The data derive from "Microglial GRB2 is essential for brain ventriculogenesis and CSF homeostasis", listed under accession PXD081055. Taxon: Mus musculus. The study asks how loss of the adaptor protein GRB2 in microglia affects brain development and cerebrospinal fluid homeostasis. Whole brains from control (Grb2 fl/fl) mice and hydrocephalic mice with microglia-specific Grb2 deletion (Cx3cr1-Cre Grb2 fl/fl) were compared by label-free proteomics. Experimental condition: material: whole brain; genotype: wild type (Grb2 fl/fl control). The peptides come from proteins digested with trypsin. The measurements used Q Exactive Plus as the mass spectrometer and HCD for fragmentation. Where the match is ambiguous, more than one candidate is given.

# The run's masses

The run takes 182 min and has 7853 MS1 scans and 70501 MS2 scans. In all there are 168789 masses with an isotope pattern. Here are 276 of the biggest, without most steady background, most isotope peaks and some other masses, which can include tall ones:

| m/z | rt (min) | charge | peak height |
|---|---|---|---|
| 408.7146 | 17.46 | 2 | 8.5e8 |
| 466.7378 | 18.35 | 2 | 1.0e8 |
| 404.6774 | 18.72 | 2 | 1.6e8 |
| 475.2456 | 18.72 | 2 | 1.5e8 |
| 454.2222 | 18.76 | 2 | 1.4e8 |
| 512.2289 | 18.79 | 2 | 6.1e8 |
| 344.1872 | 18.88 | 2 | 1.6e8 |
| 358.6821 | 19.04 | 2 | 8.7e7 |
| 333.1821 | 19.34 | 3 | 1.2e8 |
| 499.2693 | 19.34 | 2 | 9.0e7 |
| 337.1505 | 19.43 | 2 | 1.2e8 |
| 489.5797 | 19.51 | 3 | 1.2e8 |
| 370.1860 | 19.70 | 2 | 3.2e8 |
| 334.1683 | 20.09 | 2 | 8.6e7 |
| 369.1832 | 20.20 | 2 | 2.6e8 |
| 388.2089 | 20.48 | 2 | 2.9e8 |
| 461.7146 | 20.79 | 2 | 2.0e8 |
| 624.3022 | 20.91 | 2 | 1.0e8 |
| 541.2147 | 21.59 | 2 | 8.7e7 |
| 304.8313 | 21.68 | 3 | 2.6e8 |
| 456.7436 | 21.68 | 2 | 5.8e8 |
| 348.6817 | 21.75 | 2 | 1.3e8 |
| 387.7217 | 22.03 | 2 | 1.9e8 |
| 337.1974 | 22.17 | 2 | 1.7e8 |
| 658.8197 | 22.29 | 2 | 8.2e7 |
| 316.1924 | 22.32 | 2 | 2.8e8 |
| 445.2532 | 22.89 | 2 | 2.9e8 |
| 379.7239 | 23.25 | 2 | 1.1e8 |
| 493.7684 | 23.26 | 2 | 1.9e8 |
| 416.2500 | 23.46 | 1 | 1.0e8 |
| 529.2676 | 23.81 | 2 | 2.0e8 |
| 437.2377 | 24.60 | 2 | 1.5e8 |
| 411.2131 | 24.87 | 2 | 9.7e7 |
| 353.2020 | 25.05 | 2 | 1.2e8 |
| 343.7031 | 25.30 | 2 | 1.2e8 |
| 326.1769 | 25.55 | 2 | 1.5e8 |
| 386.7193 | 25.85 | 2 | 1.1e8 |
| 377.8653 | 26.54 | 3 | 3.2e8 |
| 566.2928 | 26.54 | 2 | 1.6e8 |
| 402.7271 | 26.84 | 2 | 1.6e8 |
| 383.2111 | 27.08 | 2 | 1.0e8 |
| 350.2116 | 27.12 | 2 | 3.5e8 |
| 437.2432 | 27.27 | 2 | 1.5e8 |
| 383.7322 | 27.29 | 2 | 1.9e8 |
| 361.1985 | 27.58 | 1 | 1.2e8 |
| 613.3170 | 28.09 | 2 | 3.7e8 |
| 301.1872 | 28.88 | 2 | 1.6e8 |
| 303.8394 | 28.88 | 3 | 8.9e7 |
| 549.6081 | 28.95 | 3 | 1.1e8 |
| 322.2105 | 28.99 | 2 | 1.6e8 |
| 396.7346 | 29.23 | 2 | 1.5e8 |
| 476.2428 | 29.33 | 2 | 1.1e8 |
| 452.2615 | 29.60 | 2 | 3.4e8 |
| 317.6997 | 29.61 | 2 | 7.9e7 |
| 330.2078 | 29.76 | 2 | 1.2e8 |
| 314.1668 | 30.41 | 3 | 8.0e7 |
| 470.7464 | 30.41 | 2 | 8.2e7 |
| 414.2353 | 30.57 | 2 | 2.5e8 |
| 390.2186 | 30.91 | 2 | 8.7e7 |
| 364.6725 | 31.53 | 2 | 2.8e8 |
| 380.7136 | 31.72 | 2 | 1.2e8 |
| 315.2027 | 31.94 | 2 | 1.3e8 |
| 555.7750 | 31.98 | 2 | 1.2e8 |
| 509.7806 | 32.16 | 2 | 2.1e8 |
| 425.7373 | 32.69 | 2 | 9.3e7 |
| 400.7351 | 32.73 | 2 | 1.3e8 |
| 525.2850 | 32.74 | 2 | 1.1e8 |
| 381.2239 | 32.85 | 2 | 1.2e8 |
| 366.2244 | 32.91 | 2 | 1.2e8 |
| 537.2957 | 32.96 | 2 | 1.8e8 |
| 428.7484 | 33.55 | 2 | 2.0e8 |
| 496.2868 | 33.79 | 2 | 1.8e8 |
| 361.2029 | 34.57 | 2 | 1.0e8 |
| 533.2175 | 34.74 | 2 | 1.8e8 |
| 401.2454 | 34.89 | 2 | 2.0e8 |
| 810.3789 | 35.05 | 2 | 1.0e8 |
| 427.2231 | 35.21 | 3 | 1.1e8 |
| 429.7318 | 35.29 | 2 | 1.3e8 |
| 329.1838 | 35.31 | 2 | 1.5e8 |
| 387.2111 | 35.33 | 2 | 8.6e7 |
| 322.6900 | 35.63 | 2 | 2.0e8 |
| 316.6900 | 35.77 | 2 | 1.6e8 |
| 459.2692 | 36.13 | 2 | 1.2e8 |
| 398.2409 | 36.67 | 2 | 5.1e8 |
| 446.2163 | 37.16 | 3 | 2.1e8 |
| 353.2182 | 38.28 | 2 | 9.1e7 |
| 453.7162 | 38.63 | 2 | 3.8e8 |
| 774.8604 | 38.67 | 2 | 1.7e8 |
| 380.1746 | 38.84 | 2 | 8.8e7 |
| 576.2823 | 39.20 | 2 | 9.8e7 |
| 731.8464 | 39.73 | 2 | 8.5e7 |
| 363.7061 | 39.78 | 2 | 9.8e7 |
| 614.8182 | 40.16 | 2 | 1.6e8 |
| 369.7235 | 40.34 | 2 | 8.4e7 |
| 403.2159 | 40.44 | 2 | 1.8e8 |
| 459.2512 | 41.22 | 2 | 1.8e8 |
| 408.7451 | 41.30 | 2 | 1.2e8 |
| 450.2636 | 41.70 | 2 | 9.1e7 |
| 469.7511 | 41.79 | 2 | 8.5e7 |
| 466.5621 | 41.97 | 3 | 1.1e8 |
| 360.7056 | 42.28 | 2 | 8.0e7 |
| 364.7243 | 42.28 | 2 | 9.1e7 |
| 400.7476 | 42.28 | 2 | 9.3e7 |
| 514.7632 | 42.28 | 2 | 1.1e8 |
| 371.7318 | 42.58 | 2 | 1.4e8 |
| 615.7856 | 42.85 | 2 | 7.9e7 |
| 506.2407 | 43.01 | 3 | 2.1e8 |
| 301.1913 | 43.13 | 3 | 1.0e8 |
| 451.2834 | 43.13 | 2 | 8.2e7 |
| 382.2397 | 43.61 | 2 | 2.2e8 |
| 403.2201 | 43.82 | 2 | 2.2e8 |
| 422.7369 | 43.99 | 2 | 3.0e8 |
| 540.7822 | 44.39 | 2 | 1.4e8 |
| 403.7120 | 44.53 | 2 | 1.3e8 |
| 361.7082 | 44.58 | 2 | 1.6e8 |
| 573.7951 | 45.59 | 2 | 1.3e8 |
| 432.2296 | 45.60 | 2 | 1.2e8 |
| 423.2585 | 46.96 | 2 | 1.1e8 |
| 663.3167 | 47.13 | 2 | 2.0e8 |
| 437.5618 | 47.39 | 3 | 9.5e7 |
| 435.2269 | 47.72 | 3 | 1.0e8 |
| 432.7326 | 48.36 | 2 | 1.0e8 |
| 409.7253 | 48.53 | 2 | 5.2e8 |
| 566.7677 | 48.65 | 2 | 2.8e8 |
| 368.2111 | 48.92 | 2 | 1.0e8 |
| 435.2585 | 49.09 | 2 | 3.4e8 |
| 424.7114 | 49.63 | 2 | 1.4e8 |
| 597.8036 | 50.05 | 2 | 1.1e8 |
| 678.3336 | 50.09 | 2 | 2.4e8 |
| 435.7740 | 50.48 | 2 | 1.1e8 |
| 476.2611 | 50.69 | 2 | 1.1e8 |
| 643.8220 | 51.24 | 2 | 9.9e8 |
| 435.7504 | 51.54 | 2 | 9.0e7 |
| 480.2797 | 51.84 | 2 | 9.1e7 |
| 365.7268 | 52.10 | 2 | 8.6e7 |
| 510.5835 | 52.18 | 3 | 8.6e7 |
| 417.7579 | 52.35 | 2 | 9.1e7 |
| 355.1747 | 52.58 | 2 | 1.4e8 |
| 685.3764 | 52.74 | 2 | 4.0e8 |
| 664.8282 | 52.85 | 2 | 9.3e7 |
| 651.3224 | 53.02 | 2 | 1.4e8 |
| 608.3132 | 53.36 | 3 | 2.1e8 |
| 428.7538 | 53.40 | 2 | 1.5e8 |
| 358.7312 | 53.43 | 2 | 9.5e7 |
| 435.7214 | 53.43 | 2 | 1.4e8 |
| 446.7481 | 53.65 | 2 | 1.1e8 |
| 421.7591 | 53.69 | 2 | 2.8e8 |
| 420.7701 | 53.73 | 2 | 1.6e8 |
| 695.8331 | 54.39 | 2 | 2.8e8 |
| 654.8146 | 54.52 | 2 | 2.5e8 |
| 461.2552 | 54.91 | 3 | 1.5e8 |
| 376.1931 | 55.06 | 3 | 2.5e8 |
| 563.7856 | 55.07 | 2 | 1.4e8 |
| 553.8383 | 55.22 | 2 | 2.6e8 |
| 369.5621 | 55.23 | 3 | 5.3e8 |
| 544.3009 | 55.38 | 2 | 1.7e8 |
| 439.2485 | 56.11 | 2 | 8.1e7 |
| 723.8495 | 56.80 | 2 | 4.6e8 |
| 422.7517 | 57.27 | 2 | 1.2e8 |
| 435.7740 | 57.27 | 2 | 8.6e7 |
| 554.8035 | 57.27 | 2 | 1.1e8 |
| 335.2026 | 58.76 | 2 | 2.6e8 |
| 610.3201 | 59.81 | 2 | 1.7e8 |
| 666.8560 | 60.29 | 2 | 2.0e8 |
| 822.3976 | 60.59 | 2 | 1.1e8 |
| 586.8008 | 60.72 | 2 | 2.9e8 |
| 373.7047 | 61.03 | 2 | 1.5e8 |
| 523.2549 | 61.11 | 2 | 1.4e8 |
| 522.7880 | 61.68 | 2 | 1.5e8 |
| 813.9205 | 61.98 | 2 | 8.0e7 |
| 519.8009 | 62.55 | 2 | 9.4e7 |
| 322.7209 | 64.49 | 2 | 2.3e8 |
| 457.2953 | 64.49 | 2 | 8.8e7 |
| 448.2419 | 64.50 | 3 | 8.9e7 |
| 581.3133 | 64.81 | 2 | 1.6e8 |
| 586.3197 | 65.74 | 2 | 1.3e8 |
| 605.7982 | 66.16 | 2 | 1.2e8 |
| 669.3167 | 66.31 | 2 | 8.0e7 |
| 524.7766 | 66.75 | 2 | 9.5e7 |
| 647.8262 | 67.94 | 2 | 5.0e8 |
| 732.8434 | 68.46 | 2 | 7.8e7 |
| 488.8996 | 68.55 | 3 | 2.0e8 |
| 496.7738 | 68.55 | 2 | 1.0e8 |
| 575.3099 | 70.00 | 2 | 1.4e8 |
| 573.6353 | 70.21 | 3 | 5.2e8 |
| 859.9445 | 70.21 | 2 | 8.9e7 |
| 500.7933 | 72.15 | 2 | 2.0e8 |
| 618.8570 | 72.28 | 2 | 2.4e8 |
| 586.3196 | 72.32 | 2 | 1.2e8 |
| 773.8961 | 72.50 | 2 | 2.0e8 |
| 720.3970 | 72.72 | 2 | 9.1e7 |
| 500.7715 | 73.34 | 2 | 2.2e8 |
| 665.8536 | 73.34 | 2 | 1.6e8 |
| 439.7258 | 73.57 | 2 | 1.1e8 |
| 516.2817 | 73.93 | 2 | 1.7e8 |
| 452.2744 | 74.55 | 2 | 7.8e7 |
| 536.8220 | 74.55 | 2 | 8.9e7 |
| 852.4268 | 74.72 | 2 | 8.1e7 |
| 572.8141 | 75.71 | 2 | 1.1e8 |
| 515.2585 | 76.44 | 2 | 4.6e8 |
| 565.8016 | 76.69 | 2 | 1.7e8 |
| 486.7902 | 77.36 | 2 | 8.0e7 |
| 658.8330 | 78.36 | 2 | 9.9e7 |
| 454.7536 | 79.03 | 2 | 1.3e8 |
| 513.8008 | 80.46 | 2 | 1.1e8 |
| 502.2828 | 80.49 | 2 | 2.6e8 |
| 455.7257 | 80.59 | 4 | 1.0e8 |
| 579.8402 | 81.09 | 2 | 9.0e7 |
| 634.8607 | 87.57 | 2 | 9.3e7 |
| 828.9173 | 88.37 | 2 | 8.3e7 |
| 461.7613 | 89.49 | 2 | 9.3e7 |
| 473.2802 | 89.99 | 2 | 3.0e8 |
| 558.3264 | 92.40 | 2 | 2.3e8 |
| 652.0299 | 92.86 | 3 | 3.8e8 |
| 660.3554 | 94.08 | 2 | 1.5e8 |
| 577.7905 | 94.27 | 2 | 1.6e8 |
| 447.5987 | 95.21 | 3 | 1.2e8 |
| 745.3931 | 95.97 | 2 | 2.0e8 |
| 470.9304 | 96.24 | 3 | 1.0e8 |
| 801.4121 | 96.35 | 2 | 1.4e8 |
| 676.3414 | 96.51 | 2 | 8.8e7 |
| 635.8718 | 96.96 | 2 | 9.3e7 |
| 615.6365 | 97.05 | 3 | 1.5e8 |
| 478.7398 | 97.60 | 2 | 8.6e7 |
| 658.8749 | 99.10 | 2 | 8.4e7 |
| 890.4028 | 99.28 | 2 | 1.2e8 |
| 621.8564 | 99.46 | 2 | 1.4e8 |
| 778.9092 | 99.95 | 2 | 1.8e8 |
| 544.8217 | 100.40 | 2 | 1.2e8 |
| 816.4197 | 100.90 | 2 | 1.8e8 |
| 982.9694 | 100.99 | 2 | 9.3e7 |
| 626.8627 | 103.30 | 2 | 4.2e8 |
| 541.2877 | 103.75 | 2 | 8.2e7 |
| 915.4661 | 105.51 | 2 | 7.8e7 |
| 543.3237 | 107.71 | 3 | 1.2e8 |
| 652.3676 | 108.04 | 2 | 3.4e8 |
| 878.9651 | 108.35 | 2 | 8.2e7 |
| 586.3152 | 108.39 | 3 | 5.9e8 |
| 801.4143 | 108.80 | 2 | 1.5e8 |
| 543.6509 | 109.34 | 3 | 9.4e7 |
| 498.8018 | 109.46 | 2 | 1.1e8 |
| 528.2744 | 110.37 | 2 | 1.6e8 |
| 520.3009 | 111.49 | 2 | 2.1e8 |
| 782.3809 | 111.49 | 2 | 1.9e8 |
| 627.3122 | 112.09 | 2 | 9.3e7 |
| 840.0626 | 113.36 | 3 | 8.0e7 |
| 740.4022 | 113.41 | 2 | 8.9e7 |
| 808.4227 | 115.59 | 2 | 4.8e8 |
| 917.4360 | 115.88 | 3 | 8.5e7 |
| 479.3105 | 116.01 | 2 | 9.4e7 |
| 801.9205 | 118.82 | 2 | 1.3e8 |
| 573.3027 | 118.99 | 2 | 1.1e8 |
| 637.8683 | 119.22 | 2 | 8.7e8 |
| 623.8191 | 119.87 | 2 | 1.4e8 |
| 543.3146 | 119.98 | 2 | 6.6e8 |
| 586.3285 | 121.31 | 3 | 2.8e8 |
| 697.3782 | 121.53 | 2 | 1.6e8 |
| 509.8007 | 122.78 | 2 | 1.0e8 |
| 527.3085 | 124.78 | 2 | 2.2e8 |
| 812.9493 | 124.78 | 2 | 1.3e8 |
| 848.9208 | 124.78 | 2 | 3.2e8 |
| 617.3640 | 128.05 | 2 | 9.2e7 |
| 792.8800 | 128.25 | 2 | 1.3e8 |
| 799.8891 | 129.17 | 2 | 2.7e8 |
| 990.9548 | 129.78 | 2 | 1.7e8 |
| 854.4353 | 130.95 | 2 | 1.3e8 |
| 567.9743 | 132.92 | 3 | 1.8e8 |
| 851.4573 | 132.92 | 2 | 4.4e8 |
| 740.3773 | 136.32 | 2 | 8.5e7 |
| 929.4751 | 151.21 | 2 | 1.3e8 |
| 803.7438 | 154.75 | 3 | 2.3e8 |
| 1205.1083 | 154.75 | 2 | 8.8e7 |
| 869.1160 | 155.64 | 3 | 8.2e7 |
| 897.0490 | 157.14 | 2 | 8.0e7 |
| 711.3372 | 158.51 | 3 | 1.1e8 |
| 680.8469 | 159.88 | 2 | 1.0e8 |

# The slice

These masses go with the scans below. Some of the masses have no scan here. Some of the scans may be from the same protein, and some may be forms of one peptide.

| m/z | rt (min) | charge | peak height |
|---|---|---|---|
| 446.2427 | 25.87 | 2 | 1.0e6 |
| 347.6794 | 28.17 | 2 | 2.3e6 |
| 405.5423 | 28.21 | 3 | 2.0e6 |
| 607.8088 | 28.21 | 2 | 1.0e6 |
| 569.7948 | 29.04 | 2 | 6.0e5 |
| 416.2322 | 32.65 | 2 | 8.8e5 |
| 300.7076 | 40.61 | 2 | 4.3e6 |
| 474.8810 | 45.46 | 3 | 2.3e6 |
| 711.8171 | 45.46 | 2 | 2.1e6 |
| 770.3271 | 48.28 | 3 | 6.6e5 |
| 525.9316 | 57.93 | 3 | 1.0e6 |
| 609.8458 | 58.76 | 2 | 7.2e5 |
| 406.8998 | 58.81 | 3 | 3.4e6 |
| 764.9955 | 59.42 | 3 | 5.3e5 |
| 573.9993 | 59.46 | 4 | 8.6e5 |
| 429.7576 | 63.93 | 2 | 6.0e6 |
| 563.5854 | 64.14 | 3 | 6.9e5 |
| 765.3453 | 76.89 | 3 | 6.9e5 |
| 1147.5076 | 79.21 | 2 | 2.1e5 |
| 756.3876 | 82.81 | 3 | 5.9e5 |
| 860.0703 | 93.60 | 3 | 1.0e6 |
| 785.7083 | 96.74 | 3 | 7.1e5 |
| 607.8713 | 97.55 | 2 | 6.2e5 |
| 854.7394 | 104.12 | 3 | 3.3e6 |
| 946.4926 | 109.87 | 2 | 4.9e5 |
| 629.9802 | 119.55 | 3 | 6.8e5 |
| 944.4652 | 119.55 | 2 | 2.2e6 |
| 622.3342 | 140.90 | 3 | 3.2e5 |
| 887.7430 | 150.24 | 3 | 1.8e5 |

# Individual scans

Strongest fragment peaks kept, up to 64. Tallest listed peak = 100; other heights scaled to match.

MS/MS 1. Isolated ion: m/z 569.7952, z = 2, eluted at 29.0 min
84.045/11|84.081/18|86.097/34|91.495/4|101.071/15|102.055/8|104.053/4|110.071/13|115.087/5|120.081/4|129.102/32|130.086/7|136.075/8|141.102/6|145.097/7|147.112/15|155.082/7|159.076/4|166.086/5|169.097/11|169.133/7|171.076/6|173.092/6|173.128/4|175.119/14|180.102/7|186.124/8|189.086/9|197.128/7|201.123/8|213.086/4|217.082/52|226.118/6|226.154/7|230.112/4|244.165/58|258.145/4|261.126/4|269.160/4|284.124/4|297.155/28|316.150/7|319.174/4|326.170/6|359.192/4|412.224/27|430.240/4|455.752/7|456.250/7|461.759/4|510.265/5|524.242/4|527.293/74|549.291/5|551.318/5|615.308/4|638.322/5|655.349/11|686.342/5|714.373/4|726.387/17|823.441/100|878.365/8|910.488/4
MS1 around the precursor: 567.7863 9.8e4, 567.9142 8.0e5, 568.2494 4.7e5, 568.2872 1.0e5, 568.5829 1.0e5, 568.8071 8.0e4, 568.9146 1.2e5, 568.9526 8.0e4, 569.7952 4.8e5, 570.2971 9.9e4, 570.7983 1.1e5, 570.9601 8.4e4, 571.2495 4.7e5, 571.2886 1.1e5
First choice: TDVPAQPGPTR [very high]
Assigned peaks:
84.045,Imm-Q-NH3
101.071,Imm-Q
141.102,int PA-CO
155.082,int PG
169.097,int PA
169.133,int VP-CO
175.119,y1
189.086,a2
197.128,int VP
217.082,b2
226.118,int QP
297.155,int PAQ
316.150,b3
319.174,y6-H2O²⁺
412.224,y8²⁺
430.240,y4
461.759,y9²⁺
510.265,y5-NH3
527.293,y5
638.322,y6-NH3
655.349,y6
726.387,y7
823.441,y8

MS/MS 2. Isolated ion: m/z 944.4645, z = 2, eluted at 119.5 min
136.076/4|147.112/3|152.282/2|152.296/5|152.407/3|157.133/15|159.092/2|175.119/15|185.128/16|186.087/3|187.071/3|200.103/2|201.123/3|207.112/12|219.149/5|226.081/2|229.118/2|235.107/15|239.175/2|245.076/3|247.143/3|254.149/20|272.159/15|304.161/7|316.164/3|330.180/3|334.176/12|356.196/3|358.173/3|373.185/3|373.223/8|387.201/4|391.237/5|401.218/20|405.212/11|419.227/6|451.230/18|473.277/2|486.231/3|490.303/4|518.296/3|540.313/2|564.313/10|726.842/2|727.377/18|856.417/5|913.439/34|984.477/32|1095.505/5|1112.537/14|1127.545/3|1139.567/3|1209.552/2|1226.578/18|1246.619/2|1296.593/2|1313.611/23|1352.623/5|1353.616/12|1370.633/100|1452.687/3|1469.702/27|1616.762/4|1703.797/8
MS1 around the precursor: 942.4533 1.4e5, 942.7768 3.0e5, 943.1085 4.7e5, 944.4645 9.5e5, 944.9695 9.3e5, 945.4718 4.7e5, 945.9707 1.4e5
First choice: AISFVGSNQAGEYIFER [very high]
Assigned peaks:
136.076,Imm-Y
157.133,a2
175.119,y1
185.128,b2
187.071,int GE
200.103,int QA
201.123,int IS
207.112,int SF-CO
219.149,int FV-CO
235.107,int SF
247.143,int FV
254.149,b3-H2O
272.159,b3
304.161,y2
316.164,int SFV-H2O
334.176,int SFV
358.173,int VGSN
401.218,b4-H2O
419.227,b4
451.230,y3
490.303,a5
518.296,b5
564.313,y4
726.842,y13-NH3²⁺
727.377,y5
856.417,y6
913.439,y7
984.477,y8
1095.505,y9-NH3
1112.537,y9
1209.552,y10-NH3
1226.578,y10
1296.593,y11-NH3
1313.611,y11
1352.623,y12-H2O
1353.616,y12-NH3
1370.633,y12
1469.702,y13
1616.762,y14
1703.797,y15

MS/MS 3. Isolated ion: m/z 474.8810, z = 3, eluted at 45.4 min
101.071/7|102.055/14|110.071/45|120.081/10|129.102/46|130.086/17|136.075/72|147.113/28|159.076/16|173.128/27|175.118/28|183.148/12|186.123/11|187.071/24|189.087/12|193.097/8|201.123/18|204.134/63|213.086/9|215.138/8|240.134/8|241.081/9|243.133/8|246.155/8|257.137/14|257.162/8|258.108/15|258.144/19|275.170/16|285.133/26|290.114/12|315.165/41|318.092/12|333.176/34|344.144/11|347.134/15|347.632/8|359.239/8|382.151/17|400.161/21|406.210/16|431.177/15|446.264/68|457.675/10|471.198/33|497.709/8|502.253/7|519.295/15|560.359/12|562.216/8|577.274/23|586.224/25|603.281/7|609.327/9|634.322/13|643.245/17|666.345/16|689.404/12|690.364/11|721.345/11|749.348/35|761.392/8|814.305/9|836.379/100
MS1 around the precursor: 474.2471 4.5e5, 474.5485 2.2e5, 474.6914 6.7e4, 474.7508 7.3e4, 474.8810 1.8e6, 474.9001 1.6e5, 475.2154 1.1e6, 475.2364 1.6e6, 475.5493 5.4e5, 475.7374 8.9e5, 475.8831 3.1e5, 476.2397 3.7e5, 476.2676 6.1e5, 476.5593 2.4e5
First choice: HFDADGNGYIEGK [very high]
Assigned peaks:
102.055,Imm-E
110.071,Imm-H
120.081,Imm-F
129.102,y1-H2O
130.086,y1-NH3
136.075,Imm-Y
147.113,y1
159.076,int DA-CO
186.123,y2-H2O
187.071,int DA
204.134,y2
215.138,int IE-CO
243.133,int IE
257.137,a2
285.133,b2
315.165,y3-H2O
333.176,y3
382.151,b3-H2O
400.161,b3
446.264,y4
471.198,b4
586.224,b5
609.327,y5
643.245,b6
666.345,y6
814.305,b8

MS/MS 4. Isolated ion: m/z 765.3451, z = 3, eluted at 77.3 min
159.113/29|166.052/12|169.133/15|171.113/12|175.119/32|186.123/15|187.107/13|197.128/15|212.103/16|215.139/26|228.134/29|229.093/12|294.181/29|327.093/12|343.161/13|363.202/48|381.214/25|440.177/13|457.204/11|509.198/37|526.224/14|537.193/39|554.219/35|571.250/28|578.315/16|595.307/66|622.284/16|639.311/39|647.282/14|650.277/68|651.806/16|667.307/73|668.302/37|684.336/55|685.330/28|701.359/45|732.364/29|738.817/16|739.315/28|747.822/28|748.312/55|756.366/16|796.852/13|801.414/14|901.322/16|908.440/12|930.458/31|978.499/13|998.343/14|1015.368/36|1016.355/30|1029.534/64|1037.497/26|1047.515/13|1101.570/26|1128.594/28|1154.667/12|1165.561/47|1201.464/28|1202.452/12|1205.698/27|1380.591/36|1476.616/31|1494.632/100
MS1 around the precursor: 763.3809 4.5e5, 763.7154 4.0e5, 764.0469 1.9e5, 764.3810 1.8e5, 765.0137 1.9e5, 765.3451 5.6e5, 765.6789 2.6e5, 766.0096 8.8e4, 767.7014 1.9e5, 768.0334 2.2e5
First choice: LNDNGGLPPVSVDTEESHDSNP isolated at M+1 [low]
Assigned peaks:
212.103,y2-H2O
228.134,b2
229.093,int NGG
294.181,int PPV
343.161,b3
381.214,int PPVS
440.177,b4-NH3
457.204,b4
554.219,b6-NH3
571.250,b6
595.307,int PPVSVD
667.307,b7-NH3
684.336,b7
747.822,y14-H2O²⁺
748.312,y14-NH3²⁺
1047.515,b11-NH3
1494.632,y14-H2O

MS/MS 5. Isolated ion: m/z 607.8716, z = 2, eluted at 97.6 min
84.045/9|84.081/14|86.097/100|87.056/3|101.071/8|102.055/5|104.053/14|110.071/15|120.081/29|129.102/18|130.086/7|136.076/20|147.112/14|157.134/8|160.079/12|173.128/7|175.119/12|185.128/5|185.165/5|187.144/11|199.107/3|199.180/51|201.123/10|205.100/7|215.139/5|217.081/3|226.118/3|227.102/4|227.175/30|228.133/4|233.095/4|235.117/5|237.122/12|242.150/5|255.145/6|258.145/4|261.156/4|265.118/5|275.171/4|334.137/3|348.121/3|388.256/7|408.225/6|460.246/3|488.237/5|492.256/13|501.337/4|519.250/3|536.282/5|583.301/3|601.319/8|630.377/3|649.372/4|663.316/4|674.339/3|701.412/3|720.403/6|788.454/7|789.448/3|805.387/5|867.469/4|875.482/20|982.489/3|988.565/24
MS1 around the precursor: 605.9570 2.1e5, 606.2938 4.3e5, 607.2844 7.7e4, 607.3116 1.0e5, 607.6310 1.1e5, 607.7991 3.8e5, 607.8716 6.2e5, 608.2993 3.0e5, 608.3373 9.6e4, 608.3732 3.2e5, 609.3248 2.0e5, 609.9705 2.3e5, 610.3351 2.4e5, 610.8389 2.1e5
First choice: IIISSAELLQK [very high]
Assigned peaks:
84.045,Imm-E-H2O
84.081,Imm-K-NH3
86.097,Imm-L/I
101.071,Imm-Q
102.055,Imm-E
129.102,y1-H2O
130.086,y1-NH3
147.112,y1
173.128,int IS-CO
199.180,a2
201.123,int IS
227.175,b2
242.150,int LQ
258.145,y2-NH3
275.171,y2
388.256,y3
501.337,y4
630.377,y5
701.412,y6
788.454,y7
875.482,y8
988.565,y9

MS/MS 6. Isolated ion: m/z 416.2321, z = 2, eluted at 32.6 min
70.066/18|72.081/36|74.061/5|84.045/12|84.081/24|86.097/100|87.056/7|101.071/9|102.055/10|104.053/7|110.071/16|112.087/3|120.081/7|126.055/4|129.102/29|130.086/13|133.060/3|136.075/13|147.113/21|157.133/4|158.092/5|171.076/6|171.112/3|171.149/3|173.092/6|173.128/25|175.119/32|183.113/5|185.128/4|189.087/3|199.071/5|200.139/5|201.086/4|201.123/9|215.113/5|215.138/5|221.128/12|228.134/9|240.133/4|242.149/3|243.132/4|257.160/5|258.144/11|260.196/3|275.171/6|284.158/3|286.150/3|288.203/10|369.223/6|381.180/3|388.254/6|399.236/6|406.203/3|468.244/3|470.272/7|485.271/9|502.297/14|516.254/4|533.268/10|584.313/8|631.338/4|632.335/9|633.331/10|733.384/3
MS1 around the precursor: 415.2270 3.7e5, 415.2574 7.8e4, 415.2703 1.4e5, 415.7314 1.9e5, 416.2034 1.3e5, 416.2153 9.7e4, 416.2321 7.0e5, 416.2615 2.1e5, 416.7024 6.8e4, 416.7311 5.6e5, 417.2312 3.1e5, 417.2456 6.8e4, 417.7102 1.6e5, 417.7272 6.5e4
First choice: LSELNQK [low]
Assigned peaks:
84.045,Imm-E-H2O
84.081,Imm-K-NH3
86.097,Imm-L/I
87.056,Imm-N
101.071,Imm-Q
102.055,Imm-E
129.102,y1-H2O
130.086,y1-NH3
147.113,y1
173.128,a2
183.113,b2-H2O
201.123,b2
257.160,y2-H2O
258.144,y2-NH3
275.171,y2
485.271,y4-NH3
502.297,y4
631.338,y5

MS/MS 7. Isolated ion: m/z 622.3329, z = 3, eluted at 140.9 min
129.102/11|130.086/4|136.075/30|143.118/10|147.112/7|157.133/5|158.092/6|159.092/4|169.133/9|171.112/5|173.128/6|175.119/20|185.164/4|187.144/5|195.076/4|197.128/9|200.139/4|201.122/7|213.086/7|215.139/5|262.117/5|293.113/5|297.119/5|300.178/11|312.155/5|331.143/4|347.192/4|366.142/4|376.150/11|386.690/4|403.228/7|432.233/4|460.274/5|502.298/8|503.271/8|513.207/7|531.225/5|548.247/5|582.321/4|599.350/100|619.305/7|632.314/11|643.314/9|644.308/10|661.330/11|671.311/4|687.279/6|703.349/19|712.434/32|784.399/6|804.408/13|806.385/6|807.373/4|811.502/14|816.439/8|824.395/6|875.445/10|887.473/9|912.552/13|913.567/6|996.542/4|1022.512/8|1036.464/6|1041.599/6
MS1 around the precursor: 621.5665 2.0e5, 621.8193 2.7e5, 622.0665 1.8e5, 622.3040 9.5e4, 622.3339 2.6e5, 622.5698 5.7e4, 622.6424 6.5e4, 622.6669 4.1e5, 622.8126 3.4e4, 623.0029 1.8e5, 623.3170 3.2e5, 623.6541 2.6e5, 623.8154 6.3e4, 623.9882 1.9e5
First choice: QNASFLYETVLPVVER [very high]
Assigned peaks:
136.075,Imm-Y
158.092,y1-NH3
169.133,int PV-CO
173.128,int TV-CO
175.119,y1
197.128,int PV
201.122,int TV
293.113,int YE
297.119,b3-NH3
300.178,y5²⁺
403.228,y3
502.298,y4
548.247,b5
582.321,y5-NH3
599.350,y5
643.314,b6-H2O
644.308,b6-NH3
661.330,b6
712.434,y6
806.385,b7-H2O
807.373,b7-NH3
811.502,y7
824.395,b7
912.552,y8
1036.464,b9-H2O
1041.599,y9

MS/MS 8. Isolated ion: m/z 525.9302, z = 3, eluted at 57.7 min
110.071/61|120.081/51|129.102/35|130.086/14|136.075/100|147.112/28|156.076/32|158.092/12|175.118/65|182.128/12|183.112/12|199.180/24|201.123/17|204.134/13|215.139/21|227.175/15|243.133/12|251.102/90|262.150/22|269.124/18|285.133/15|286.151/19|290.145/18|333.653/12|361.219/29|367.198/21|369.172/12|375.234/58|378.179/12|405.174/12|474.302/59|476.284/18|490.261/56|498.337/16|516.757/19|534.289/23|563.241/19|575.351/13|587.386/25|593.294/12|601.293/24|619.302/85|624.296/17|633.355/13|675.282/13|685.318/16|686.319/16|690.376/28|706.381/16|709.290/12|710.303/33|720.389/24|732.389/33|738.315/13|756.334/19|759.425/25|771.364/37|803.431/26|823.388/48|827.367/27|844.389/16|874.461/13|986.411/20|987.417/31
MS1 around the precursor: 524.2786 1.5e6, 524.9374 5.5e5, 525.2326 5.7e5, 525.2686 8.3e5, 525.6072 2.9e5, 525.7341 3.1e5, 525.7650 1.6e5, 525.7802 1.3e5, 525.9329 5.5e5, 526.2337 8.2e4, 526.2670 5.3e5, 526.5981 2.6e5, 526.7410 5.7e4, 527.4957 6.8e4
First choice: QFSHTTAALEEVSR [very high]
Assigned peaks:
110.071,Imm-H
120.081,Imm-F
158.092,y1-NH3
175.118,y1
262.150,y2
361.219,y3
378.179,b7-H2O²⁺
490.261,y4
601.293,y5-H2O
619.302,y5
732.389,y6
756.334,b7-NH3
803.431,y7
827.367,b8-NH3
844.389,b8
874.461,y8
Likely also present: ERPGSTGEGDLVSLR/3 at m/z 524.94, with b2 286.151, y3 375.234, y4 474.302, y5 587.386, b10 986.411

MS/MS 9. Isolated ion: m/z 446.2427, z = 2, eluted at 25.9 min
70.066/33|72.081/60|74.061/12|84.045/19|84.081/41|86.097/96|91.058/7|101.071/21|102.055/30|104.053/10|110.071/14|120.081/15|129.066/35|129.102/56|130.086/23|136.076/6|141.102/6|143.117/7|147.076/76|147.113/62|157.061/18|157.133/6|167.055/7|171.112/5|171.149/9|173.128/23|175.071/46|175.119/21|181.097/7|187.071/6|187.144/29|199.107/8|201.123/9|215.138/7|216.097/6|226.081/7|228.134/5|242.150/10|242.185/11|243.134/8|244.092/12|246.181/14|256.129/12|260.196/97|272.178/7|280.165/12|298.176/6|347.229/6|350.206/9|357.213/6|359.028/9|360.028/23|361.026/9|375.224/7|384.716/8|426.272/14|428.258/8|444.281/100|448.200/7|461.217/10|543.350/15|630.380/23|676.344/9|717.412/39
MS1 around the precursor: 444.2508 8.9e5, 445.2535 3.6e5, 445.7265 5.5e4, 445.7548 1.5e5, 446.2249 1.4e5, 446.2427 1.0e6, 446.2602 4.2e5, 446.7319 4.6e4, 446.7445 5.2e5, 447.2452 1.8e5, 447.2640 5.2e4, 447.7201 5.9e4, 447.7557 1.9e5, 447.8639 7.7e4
First choice: SSSSVPTVK [very high]
Assigned peaks:
70.066,Imm-P
72.081,Imm-V
74.061,Imm-T
84.081,Imm-K-NH3
129.102,y1-H2O
130.086,y1-NH3
147.076,a2
147.113,y1
157.061,b2-H2O
171.112,int PT-CO
173.128,int TV-CO
175.071,b2
181.097,int PT-H2O
199.107,int PT
201.123,int TV
244.092,b3-H2O
246.181,y2
272.178,y5²⁺
280.165,int VPT-H2O
298.176,int VPT
347.229,y3
350.206,y7-H2O²⁺
426.272,y4-H2O
444.281,y4
448.200,b5
543.350,y5
630.380,y6
717.412,y7

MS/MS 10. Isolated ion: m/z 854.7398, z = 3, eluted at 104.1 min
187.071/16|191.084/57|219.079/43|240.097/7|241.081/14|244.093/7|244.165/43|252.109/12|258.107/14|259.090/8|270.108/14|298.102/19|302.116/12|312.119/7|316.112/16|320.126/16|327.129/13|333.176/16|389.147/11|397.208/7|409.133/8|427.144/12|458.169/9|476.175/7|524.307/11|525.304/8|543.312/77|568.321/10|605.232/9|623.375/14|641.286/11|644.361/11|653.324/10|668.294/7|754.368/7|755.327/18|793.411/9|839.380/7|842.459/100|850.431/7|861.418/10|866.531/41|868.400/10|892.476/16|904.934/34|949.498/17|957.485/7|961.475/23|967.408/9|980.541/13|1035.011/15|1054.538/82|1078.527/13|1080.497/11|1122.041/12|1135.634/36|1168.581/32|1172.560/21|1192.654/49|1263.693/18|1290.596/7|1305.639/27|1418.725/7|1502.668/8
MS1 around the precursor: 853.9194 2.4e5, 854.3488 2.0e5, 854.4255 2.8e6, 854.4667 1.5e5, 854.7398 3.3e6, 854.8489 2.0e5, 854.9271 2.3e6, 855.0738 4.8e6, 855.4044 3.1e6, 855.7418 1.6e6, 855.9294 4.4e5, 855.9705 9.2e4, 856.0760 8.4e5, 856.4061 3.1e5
First choice: SMTSSFLSSSEIHNPDPTTPLGEK [very high]
Assigned peaks:
191.084,a2
219.079,b2
252.109,int HN
302.116,b3-H2O
320.126,b3
327.129,int NPD
333.176,y3
389.147,b4-H2O
397.208,int PTTP
476.175,b5-H2O
525.304,y5-H2O
543.312,y5
644.361,y6
653.324,y12²⁺
842.459,y8
861.418,y16²⁺
904.934,y17²⁺
957.485,y9
961.475,y18²⁺
1035.011,y19²⁺
1054.538,y10
1078.527,y20²⁺
1122.041,y21²⁺
1168.581,y11
1172.560,y22²⁺
1305.639,y12
1418.725,y13
Likely also present: EGEEAGPGDPLLEAVPK/2 at m/z 854.42, with b2 187.071, y2 244.165, b3 316.112, y8 866.531, y11 1135.634, y12 1192.654, y13 1263.693

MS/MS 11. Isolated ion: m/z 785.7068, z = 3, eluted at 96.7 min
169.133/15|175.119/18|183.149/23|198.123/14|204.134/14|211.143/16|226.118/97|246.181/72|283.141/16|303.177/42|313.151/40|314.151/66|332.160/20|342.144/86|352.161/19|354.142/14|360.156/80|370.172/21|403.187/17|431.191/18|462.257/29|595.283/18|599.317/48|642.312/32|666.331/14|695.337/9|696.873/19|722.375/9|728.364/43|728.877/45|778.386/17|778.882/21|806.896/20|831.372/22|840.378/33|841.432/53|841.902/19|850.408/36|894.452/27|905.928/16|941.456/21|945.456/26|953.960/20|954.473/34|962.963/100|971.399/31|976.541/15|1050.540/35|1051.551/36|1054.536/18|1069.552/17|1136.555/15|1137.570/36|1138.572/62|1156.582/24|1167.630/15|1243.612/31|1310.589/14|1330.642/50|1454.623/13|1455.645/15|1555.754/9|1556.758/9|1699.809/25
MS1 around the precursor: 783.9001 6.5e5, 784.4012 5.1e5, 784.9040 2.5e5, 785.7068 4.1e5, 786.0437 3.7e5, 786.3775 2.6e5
First choice: [Gln->pyro-Glu]-QTFAPQSGPQSSSDILEHTDVK [very high]
Assigned peaks:
198.123,int PQ-CO
226.118,int PQ
246.181,y2
283.141,int GPQ
313.151,int PQS
332.160,a3
342.144,b3-H2O
354.142,int HTD
360.156,b3
370.172,int PQSG
431.191,b4
462.257,y4
595.283,int PQSGPQ
599.317,y5
728.364,y6
778.386,y14²⁺
778.882,y14²⁺ M+1
806.896,y15²⁺
841.432,y7
841.902,y16-NH3²⁺
850.408,y16²⁺
905.928,y17-NH3²⁺
953.960,y18-H2O²⁺
962.963,y18²⁺
1051.551,y9-H2O
1069.552,y9
1138.572,y10-H2O
1156.582,y10
1243.612,y11
1330.642,y12
1555.754,y14
1556.758,y14 M+1
1699.809,y16

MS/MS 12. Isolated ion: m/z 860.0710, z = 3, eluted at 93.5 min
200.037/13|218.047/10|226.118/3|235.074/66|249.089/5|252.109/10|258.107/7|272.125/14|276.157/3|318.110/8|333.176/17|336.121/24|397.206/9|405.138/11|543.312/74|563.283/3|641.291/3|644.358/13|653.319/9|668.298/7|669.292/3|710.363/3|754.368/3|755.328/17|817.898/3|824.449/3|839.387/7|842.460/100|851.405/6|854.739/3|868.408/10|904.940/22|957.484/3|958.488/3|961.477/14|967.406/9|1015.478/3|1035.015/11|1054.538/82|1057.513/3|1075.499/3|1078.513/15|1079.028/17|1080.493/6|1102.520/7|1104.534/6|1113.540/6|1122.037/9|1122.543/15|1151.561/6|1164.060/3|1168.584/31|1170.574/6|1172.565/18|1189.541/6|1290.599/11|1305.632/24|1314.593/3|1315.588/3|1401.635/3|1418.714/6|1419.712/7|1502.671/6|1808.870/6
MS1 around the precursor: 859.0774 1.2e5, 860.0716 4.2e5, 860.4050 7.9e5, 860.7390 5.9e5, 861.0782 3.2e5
Against scan 10, the neutral mass is about 15.99 Da heavier. Recurring here: that scan's y12²⁺, y13, y17²⁺, y18²⁺, y19²⁺, y20²⁺, y21²⁺ and y22²⁺. Shifted by that mass: that scan's b2 to 235.074, b3 to 336.121.
First choice: SM[Oxidation]TSSFLSSSEIHNPDPTTPLGEK [very high]
Assigned peaks:
235.074,b2
249.089,int M[Oxidation]T
252.109,int HN
272.125,b3-CH4SO
276.157,y2
318.110,b3-H2O
333.176,y3
336.121,b3
397.206,int PTTP
405.138,b4-H2O
543.312,y5
644.358,y6
653.319,y12²⁺
817.898,y15²⁺
824.449,y8-H2O
842.460,y8
904.940,y17²⁺
957.484,y9
958.488,y9 M+1
961.477,y18²⁺
1035.015,y19²⁺
1054.538,y10
1078.513,y20²⁺
1113.540,y21-NH3²⁺
1122.037,y21²⁺
1122.543,y21²⁺ M+1
1151.561,y11-NH3
1164.060,y22-NH3²⁺
1168.584,y11
1172.565,y22²⁺
1305.632,y12
1418.714,y13
1419.712,y13 M+1
1808.870,y17

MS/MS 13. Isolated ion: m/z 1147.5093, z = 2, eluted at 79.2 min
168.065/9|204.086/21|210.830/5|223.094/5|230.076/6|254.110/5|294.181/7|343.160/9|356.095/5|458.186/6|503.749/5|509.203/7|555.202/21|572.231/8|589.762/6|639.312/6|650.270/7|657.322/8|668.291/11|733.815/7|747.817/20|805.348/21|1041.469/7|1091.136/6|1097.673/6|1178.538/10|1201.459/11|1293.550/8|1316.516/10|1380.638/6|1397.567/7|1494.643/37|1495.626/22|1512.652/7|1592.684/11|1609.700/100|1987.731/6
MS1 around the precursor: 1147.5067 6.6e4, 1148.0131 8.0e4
First choice: LNDN[Deamidated]GGLPPVSVDTEESHDSNP [high]
Assigned peaks:
230.076,int ND
294.181,int PPV
343.160,b3
458.186,b4
555.202,b6-NH3
572.231,b6
668.291,b7-NH3
747.817,y14-H2O²⁺
805.348,y15²⁺
1316.516,y12
1380.638,b14
1397.567,y13-H2O
1494.643,y14-H2O
1495.626,y14-NH3
1512.652,y14
1592.684,y15-NH3
1609.700,y15

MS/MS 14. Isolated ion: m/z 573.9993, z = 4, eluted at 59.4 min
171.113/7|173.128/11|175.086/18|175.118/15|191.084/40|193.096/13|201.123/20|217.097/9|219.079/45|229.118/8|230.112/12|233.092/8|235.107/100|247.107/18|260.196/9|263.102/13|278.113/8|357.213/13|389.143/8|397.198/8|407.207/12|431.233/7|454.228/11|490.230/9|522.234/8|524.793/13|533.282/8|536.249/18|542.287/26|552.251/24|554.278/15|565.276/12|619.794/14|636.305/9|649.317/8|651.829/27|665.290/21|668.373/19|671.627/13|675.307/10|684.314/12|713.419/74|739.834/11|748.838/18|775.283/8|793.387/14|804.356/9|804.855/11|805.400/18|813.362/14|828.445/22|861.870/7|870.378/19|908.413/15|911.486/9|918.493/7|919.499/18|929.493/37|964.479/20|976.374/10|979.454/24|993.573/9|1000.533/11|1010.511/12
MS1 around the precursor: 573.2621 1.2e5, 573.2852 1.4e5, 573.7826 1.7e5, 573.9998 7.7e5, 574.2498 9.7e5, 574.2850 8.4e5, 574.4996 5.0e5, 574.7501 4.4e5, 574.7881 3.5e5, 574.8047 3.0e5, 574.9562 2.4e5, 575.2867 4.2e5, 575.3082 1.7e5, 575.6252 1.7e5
First choice: DFQYNEEEMKADKEEMTR [very high]
Assigned peaks:
175.118,y1
235.107,a2
263.102,b2
397.198,y6²⁺
407.207,y3
490.230,y8²⁺
536.249,y4
554.278,y9²⁺
619.794,y10²⁺
665.290,y5
675.307,y11-H2O²⁺
684.314,y11²⁺
739.834,y12-H2O²⁺
748.838,y12²⁺
793.387,y6
804.356,y13-H2O²⁺
804.855,y13-NH3²⁺
813.362,y13²⁺
861.870,y14-NH3²⁺
870.378,y14²⁺
908.413,y7
979.454,y8
Likely also present: M[Oxidation]ATDPENIIK/2 at m/z 574.29, with b2 219.079, y2 260.196, y6 713.419, y7 828.445, y8 929.493, y9 1000.533

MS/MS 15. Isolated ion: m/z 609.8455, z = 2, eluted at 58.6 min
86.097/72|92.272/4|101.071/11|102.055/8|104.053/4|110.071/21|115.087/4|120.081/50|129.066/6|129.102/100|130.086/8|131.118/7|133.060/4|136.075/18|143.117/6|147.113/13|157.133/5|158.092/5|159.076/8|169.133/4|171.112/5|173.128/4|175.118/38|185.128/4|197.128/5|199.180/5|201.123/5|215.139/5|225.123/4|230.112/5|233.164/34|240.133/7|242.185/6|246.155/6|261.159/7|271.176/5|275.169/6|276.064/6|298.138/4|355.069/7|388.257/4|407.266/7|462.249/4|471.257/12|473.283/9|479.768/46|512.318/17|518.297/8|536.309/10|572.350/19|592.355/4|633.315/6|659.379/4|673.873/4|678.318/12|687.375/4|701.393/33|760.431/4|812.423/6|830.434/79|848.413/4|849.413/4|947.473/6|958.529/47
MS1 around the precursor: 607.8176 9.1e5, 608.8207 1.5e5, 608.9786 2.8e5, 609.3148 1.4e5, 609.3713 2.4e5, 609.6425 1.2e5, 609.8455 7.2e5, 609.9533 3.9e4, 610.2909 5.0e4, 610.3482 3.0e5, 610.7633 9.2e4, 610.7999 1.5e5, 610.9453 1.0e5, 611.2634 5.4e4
First choice: FLKEEVNIAR [very high]
Assigned peaks:
86.097,Imm-L/I
102.055,Imm-E
120.081,Imm-F
157.133,int IA-CO
158.092,y1-NH3
175.118,y1
185.128,int IA
233.164,a2
242.185,int LK
246.155,y2
261.159,b2
471.257,y8-NH3²⁺
473.283,y4
479.768,y8²⁺
518.297,b4
536.309,y9²⁺
572.350,y5
701.393,y6
812.423,y7-H2O
830.434,y7
958.529,y8

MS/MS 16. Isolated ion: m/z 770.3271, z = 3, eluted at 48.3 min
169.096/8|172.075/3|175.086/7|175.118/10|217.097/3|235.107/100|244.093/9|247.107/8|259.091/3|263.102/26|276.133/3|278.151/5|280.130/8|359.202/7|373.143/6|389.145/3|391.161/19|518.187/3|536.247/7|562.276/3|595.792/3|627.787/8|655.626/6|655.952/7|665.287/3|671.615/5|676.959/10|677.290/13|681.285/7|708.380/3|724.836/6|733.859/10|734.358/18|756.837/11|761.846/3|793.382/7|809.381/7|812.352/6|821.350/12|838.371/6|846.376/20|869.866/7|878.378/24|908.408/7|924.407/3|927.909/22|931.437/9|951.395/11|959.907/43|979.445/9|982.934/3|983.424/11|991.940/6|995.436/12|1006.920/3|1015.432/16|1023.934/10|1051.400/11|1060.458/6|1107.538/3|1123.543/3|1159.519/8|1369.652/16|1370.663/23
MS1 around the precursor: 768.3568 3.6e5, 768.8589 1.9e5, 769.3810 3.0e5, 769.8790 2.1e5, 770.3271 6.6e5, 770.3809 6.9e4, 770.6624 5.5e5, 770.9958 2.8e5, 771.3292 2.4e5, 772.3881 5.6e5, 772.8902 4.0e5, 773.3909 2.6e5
Compared with scan 14, the neutral mass is about 15.99 Da heavier. The peaks in common include scan 14's b2, y1, y4, y5, y6, y7 and y8. Moved by the same mass, divided by the ion's charge: scan 14's y10²⁺ to 627.787, y12²⁺ to 756.837, y13²⁺ to 821.350, y14²⁺ to 878.378.
First choice: DFQYNEEEM[Oxidation]KADKEEMTR [low]; else DFQYNEEEMKADKEEM[Oxidation]TR [low]
The peaks do not settle the modification site.
Assigned peaks, taking the likeliest candidate:
175.118,y1
235.107,a2
244.093,int NE
259.091,int EE
263.102,b2
276.133,int FQ
391.161,b3
536.247,y4
595.792,y10-CH4SO²⁺
627.787,y10²⁺
665.287,y5
724.836,y12-CH4SO²⁺
756.837,y12²⁺
793.382,y6
812.352,y13-H2O²⁺
821.350,y13²⁺
846.376,y14-CH4SO²⁺
869.866,y14-NH3²⁺
878.378,y14²⁺
908.408,y7
927.909,y15-CH4SO²⁺
951.395,y15-NH3²⁺
959.907,y15²⁺
979.445,y8
991.940,y16-CH4SO²⁺
1023.934,y16²⁺
1107.538,y9

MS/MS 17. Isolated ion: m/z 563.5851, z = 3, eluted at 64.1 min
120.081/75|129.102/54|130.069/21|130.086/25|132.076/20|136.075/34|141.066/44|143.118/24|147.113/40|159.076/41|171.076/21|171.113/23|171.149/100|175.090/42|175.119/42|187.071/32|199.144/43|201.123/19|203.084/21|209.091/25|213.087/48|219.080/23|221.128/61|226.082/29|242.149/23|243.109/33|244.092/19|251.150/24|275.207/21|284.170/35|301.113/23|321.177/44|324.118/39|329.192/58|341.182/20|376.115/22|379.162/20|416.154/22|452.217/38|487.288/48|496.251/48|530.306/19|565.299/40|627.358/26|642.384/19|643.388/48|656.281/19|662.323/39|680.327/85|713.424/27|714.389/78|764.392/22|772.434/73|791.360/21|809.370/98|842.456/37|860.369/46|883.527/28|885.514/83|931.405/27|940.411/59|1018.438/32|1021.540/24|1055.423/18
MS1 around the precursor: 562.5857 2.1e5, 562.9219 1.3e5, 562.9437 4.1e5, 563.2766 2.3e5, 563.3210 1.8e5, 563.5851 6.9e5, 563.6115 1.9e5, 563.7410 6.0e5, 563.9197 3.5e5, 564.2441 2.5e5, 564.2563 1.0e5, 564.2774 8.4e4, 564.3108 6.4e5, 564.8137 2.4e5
First choice: VVEPDMSAGFC[Carbamidomethyl]PDHK [very high]
Assigned peaks:
120.081,Imm-F
129.102,y1-H2O
130.086,y1-NH3
147.113,y1
171.149,a2
199.144,b2
284.170,y2
496.251,y4
656.281,y5
860.369,y7
931.405,y8
1018.438,y9
Likely also present: ADMEDLMSSK/2 at m/z 563.74, with b2 187.071, y3 321.177, y4 452.217, y5 565.299, y6 680.327, y7 809.370, y8 940.411

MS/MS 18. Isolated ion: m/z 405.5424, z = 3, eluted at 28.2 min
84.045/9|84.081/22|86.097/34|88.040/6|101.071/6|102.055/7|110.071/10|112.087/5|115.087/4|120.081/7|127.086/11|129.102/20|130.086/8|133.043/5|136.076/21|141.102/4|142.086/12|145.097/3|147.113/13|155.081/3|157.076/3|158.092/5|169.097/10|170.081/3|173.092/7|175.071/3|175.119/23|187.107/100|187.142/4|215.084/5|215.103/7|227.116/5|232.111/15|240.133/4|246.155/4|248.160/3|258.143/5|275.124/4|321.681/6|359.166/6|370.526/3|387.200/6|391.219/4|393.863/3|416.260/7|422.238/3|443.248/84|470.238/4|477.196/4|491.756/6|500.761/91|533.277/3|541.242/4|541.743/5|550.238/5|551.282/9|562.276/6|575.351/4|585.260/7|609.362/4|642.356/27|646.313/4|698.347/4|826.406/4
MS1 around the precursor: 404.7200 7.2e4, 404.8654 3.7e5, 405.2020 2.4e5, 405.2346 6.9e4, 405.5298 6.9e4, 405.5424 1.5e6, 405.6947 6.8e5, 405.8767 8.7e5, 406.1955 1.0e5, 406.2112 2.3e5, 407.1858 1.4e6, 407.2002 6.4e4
First choice: DVDSRPEIQR [very high]
Assigned peaks:
84.045,Imm-E-H2O
86.097,Imm-L/I
88.040,a1
101.071,Imm-Q
102.055,Imm-E
112.087,Imm-R-NH3
158.092,y1-NH3
175.119,y1
187.107,a2
215.103,b2
321.681,y5²⁺
359.166,int DSR
391.219,y6-NH3²⁺
416.260,y3
443.248,y7²⁺
470.238,int SRPE
491.756,y8-H2O²⁺
500.761,y8²⁺
642.356,y5

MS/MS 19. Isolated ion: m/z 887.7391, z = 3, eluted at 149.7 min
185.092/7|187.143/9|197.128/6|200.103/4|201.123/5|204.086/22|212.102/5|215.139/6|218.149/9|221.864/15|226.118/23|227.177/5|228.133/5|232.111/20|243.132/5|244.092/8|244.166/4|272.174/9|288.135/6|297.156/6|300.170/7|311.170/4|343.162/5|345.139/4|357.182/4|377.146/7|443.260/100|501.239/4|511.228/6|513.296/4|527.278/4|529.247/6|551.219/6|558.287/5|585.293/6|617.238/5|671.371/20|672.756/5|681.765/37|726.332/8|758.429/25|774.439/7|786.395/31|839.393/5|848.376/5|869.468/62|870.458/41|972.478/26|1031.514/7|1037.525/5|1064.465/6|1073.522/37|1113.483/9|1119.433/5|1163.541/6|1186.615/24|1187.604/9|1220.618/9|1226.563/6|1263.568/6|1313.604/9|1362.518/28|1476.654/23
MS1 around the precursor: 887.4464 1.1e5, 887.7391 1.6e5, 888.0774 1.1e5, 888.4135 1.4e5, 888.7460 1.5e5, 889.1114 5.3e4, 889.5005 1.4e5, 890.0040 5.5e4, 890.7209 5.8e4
First choice: C[Carbamidomethyl]VNDMHNFTNEILTWDLDPQAK [very high]
Assigned peaks:
187.143,int LT-CO
197.128,int LT-H2O
200.103,int QA
201.123,y2-NH3
215.139,int LT
218.149,y2
226.118,int PQ
227.177,int IL
232.111,a2
243.132,int EI
244.092,int NE
288.135,int TW
297.156,int PQA
345.139,int TNE
443.260,y4
551.219,b9-H2O²⁺
558.287,y5
585.293,y10-NH3²⁺
617.238,b10²⁺
671.371,y6
672.756,b11-H2O²⁺
681.765,b11²⁺
786.395,y7
972.478,y8
1073.522,y9
1119.433,b9
1186.615,y10
1362.518,b11

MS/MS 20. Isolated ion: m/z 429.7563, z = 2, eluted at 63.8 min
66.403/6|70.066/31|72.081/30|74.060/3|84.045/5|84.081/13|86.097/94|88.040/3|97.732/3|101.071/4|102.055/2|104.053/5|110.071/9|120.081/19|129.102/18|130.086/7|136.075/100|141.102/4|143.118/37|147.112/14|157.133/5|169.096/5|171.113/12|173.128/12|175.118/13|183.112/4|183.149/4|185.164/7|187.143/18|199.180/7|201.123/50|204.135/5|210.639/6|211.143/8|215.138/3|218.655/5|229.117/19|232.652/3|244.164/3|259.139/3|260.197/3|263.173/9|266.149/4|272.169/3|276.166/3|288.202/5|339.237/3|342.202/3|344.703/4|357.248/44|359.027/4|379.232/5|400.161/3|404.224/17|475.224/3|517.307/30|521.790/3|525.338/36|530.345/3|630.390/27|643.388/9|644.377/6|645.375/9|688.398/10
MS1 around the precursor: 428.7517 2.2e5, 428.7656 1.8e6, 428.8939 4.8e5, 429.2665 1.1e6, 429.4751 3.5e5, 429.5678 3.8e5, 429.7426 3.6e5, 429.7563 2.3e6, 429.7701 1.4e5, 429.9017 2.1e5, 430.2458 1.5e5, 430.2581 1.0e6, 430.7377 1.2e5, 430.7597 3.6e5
First choice: DLLLQTR [moderate]; else GLYPAPLK [very low]
The evidence is split between these peptides.
Assigned peaks, taking the likeliest candidate:
74.060,Imm-T
84.045,Imm-Q-NH3
86.097,Imm-L/I
88.040,a1
101.071,Imm-Q
175.118,y1
201.123,a2
229.117,b2
259.139,y2-NH3
276.166,y2
342.202,b3
404.224,y3
517.307,y4
630.390,y5

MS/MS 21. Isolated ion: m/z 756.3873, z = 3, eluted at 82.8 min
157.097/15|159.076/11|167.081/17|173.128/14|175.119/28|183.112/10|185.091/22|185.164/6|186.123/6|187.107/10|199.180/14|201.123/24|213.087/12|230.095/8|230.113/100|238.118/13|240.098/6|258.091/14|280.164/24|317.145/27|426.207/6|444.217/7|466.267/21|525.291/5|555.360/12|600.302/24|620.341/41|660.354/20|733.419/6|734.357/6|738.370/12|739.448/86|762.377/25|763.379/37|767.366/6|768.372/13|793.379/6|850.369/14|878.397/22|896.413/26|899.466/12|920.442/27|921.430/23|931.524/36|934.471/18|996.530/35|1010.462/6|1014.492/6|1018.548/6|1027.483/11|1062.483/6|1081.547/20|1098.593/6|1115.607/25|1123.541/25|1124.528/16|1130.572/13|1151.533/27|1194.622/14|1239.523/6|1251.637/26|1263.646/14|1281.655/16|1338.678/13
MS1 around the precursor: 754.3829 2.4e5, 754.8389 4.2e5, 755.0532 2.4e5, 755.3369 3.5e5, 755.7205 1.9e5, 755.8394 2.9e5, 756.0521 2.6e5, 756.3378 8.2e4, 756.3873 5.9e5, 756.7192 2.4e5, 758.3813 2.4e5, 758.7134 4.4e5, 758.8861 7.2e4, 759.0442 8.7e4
First choice: SAQGALYVHSPASPC[Carbamidomethyl]PSPALVR isolated at M+2 [high]
Assigned peaks:
159.076,b2
175.119,y1
466.267,int PSPAL
555.360,y5
738.370,y14²⁺
739.448,y7
899.466,y8
996.530,y9
1014.492,b10
1251.637,y12
1338.678,y13
Likely also present: EASRPPEEPSAPSPTLPTQFK/3 at m/z 756.05, with b4 444.217, y5 620.341, y6 733.419, b7 767.366, b8 896.413, y8 931.524, y9 1018.548, y10 1115.607, b11 1151.533

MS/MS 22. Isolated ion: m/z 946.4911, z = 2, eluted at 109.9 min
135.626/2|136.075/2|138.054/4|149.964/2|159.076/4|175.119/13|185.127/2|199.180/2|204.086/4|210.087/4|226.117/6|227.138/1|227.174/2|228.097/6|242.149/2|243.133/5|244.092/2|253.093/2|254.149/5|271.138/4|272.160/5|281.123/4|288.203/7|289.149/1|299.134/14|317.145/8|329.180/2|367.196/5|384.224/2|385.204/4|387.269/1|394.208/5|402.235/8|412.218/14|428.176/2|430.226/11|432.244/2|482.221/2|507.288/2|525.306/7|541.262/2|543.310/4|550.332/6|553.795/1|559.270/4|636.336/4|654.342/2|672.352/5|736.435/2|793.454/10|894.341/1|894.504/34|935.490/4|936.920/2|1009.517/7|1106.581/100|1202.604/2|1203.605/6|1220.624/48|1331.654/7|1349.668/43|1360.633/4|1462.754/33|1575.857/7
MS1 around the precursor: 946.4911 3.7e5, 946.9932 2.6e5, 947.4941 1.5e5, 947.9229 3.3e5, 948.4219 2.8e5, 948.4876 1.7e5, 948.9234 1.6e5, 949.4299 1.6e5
First choice: GTSALLENPDTGSVYVLR [very high]
Assigned peaks:
136.075,Imm-Y
159.076,b2
175.119,y1
185.127,int AL
199.180,int LL-CO
227.174,int LL
228.097,b3-H2O
243.133,int LE
244.092,int EN
254.149,int SAL-H2O
272.160,int SAL
288.203,y2
289.149,a4
299.134,b4-H2O
317.145,b4
387.269,y3
402.235,a5
412.218,b5-H2O
428.176,int NPDT
430.226,b5
525.306,b6-H2O
543.310,b6
550.332,y4
553.795,y10²⁺
654.342,b7-H2O
672.352,b7
736.435,y6
793.454,y7
894.504,y8
1106.581,y10
1202.604,y11-H2O
1203.605,y11-NH3
1220.624,y11
1331.654,y12-H2O
1349.668,y12
1462.754,y13

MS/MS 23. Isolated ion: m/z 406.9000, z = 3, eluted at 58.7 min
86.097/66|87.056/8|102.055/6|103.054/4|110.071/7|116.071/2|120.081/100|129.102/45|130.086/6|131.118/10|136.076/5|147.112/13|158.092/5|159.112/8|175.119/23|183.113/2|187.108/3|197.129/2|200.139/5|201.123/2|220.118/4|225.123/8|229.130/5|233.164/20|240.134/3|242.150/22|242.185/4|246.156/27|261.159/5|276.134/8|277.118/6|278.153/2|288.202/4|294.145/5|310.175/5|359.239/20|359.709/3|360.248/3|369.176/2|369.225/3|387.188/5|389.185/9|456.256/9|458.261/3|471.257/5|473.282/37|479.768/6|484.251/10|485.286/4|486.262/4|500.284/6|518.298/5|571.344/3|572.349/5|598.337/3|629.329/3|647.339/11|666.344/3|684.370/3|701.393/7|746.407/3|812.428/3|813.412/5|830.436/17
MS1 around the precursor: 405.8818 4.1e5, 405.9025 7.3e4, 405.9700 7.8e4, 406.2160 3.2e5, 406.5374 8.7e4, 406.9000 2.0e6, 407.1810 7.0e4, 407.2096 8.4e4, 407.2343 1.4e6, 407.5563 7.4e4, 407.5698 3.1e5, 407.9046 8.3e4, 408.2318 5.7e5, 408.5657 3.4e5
Same neutral mass as scan 15, at another charge and at about the same time. Recurring here: that scan's b4, y1, y2, y4, y5, y6, y7 and y8²⁺.
First choice: FLKEEVNIAR [very high]
Assigned peaks:
86.097,Imm-L/I
87.056,Imm-N
102.055,Imm-E
120.081,Imm-F
158.092,y1-NH3
175.119,y1
229.130,y2-NH3
233.164,a2
242.185,int LK
246.156,y2
261.159,b2
359.239,y3
369.176,int KEE-H2O
387.188,int KEE
456.256,y4-NH3
471.257,y8-NH3²⁺
473.282,y4
479.768,y8²⁺
500.284,b4-H2O
518.298,b4
572.349,y5
629.329,b5-H2O
647.339,b5
684.370,y6-NH3
701.393,y6
746.407,b6
812.428,y7-H2O
813.412,y7-NH3
830.436,y7

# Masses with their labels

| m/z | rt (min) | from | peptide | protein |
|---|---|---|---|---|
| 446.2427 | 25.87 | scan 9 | SSSSVPTVK | Aldh6a1 |
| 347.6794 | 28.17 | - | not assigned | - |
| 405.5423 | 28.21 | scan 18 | DVDSRPEIQR | Cmtm4 |
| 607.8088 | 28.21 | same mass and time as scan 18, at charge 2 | DVDSRPEIQR | Cmtm4 |
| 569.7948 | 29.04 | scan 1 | TDVPAQPGPTR | Trim46 |
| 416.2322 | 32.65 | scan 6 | LSELNQK (uncertain) | - |
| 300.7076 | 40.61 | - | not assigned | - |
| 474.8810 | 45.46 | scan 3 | HFDADGNGYIEGK | Calb2 |
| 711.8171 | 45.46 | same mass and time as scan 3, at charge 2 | HFDADGNGYIEGK | Calb2 |
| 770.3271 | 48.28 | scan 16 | DFQYNEEEM[Oxidation]KADKEEMTR (site uncertain) | Atp6v1c1 |
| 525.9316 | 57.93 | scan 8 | QFSHTTAALEEVSR | Rtn3 |
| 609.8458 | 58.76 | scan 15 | FLKEEVNIAR | Septin3 |
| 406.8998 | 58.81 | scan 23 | FLKEEVNIAR | Septin3 |
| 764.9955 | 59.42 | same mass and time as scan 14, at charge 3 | DFQYNEEEMKADKEEMTR | Atp6v1c1 |
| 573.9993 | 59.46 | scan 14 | DFQYNEEEMKADKEEMTR | Atp6v1c1 |
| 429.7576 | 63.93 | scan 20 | DLLLQTR (uncertain) | Ryr2, if the peptide is right |
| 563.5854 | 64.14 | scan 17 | VVEPDMSAGFC[Carbamidomethyl]PDHK | Ryr2 |
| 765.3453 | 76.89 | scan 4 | LNDNGGLPPVSVDTEESHDSNP isolated at M+1 (uncertain) | Septin3, if the peptide is right |
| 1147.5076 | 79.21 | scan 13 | LNDN[Deamidated]GGLPPVSVDTEESHDSNP | Septin3 |
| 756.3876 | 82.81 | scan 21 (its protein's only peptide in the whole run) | SAQGALYVHSPASPC[Carbamidomethyl]PSPALVR isolated at M+2 | Rasgrp1 (rests on one peptide) |
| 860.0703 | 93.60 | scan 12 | SM[Oxidation]TSSFLSSSEIHNPDPTTPLGEK | Rtn3 |
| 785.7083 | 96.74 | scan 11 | [Gln->pyro-Glu]-QTFAPQSGPQSSSDILEHTDVK | Rtn3 |
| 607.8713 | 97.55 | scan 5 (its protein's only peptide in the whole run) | IIISSAELLQK | Rasgrp1 (rests on one peptide) |
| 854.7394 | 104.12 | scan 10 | SMTSSFLSSSEIHNPDPTTPLGEK | Rtn3 |
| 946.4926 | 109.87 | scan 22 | GTSALLENPDTGSVYVLR | Trim46 |
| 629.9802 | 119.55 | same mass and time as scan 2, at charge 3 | AISFVGSNQAGEYIFER | Aldh6a1 |
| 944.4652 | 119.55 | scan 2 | AISFVGSNQAGEYIFER | Aldh6a1 |
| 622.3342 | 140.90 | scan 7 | QNASFLYETVLPVVER | Exoc8 |
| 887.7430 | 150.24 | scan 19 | C[Carbamidomethyl]VNDMHNFTNEILTWDLDPQAK | Rtn3 |

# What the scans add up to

- Scans 1 and 22: 2 peptides of Tripartite motif-containing protein 46 (Trim46, Q7TNM2). These scans cover residues 469-479 and 488-505 of its 759 residues.
- Scans 2 and 9: 2 peptides of Methylmalonate-semialdehyde/malonate-semialdehyde dehydrogenase [acylating], mitochondrial (Aldh6a1, Q9EQ20). These scans cover residues 33-41 and 256-272 of its 535 residues.
- Scans 5 and 21: 2 peptides of RAS guanyl-releasing protein 1 (Rasgrp1, Q9Z1S3). These scans cover residues 95-105 and 698-719 of its 795 residues.
- Scans 8, 10, 11, 12 and 19: 4 peptides of Reticulon-3 (Rtn3, Q9ES97). These scans cover residues 82-105, 301-336 and 710-731 of its 964 residues.
- Scans 13, 15 and 23: 2 peptides of Neuronal-specific septin-3 (Septin3, Q9Z1S5). These scans cover residues 153-162 and 329-350 of its 350 residues. Scan 4 may belong here too.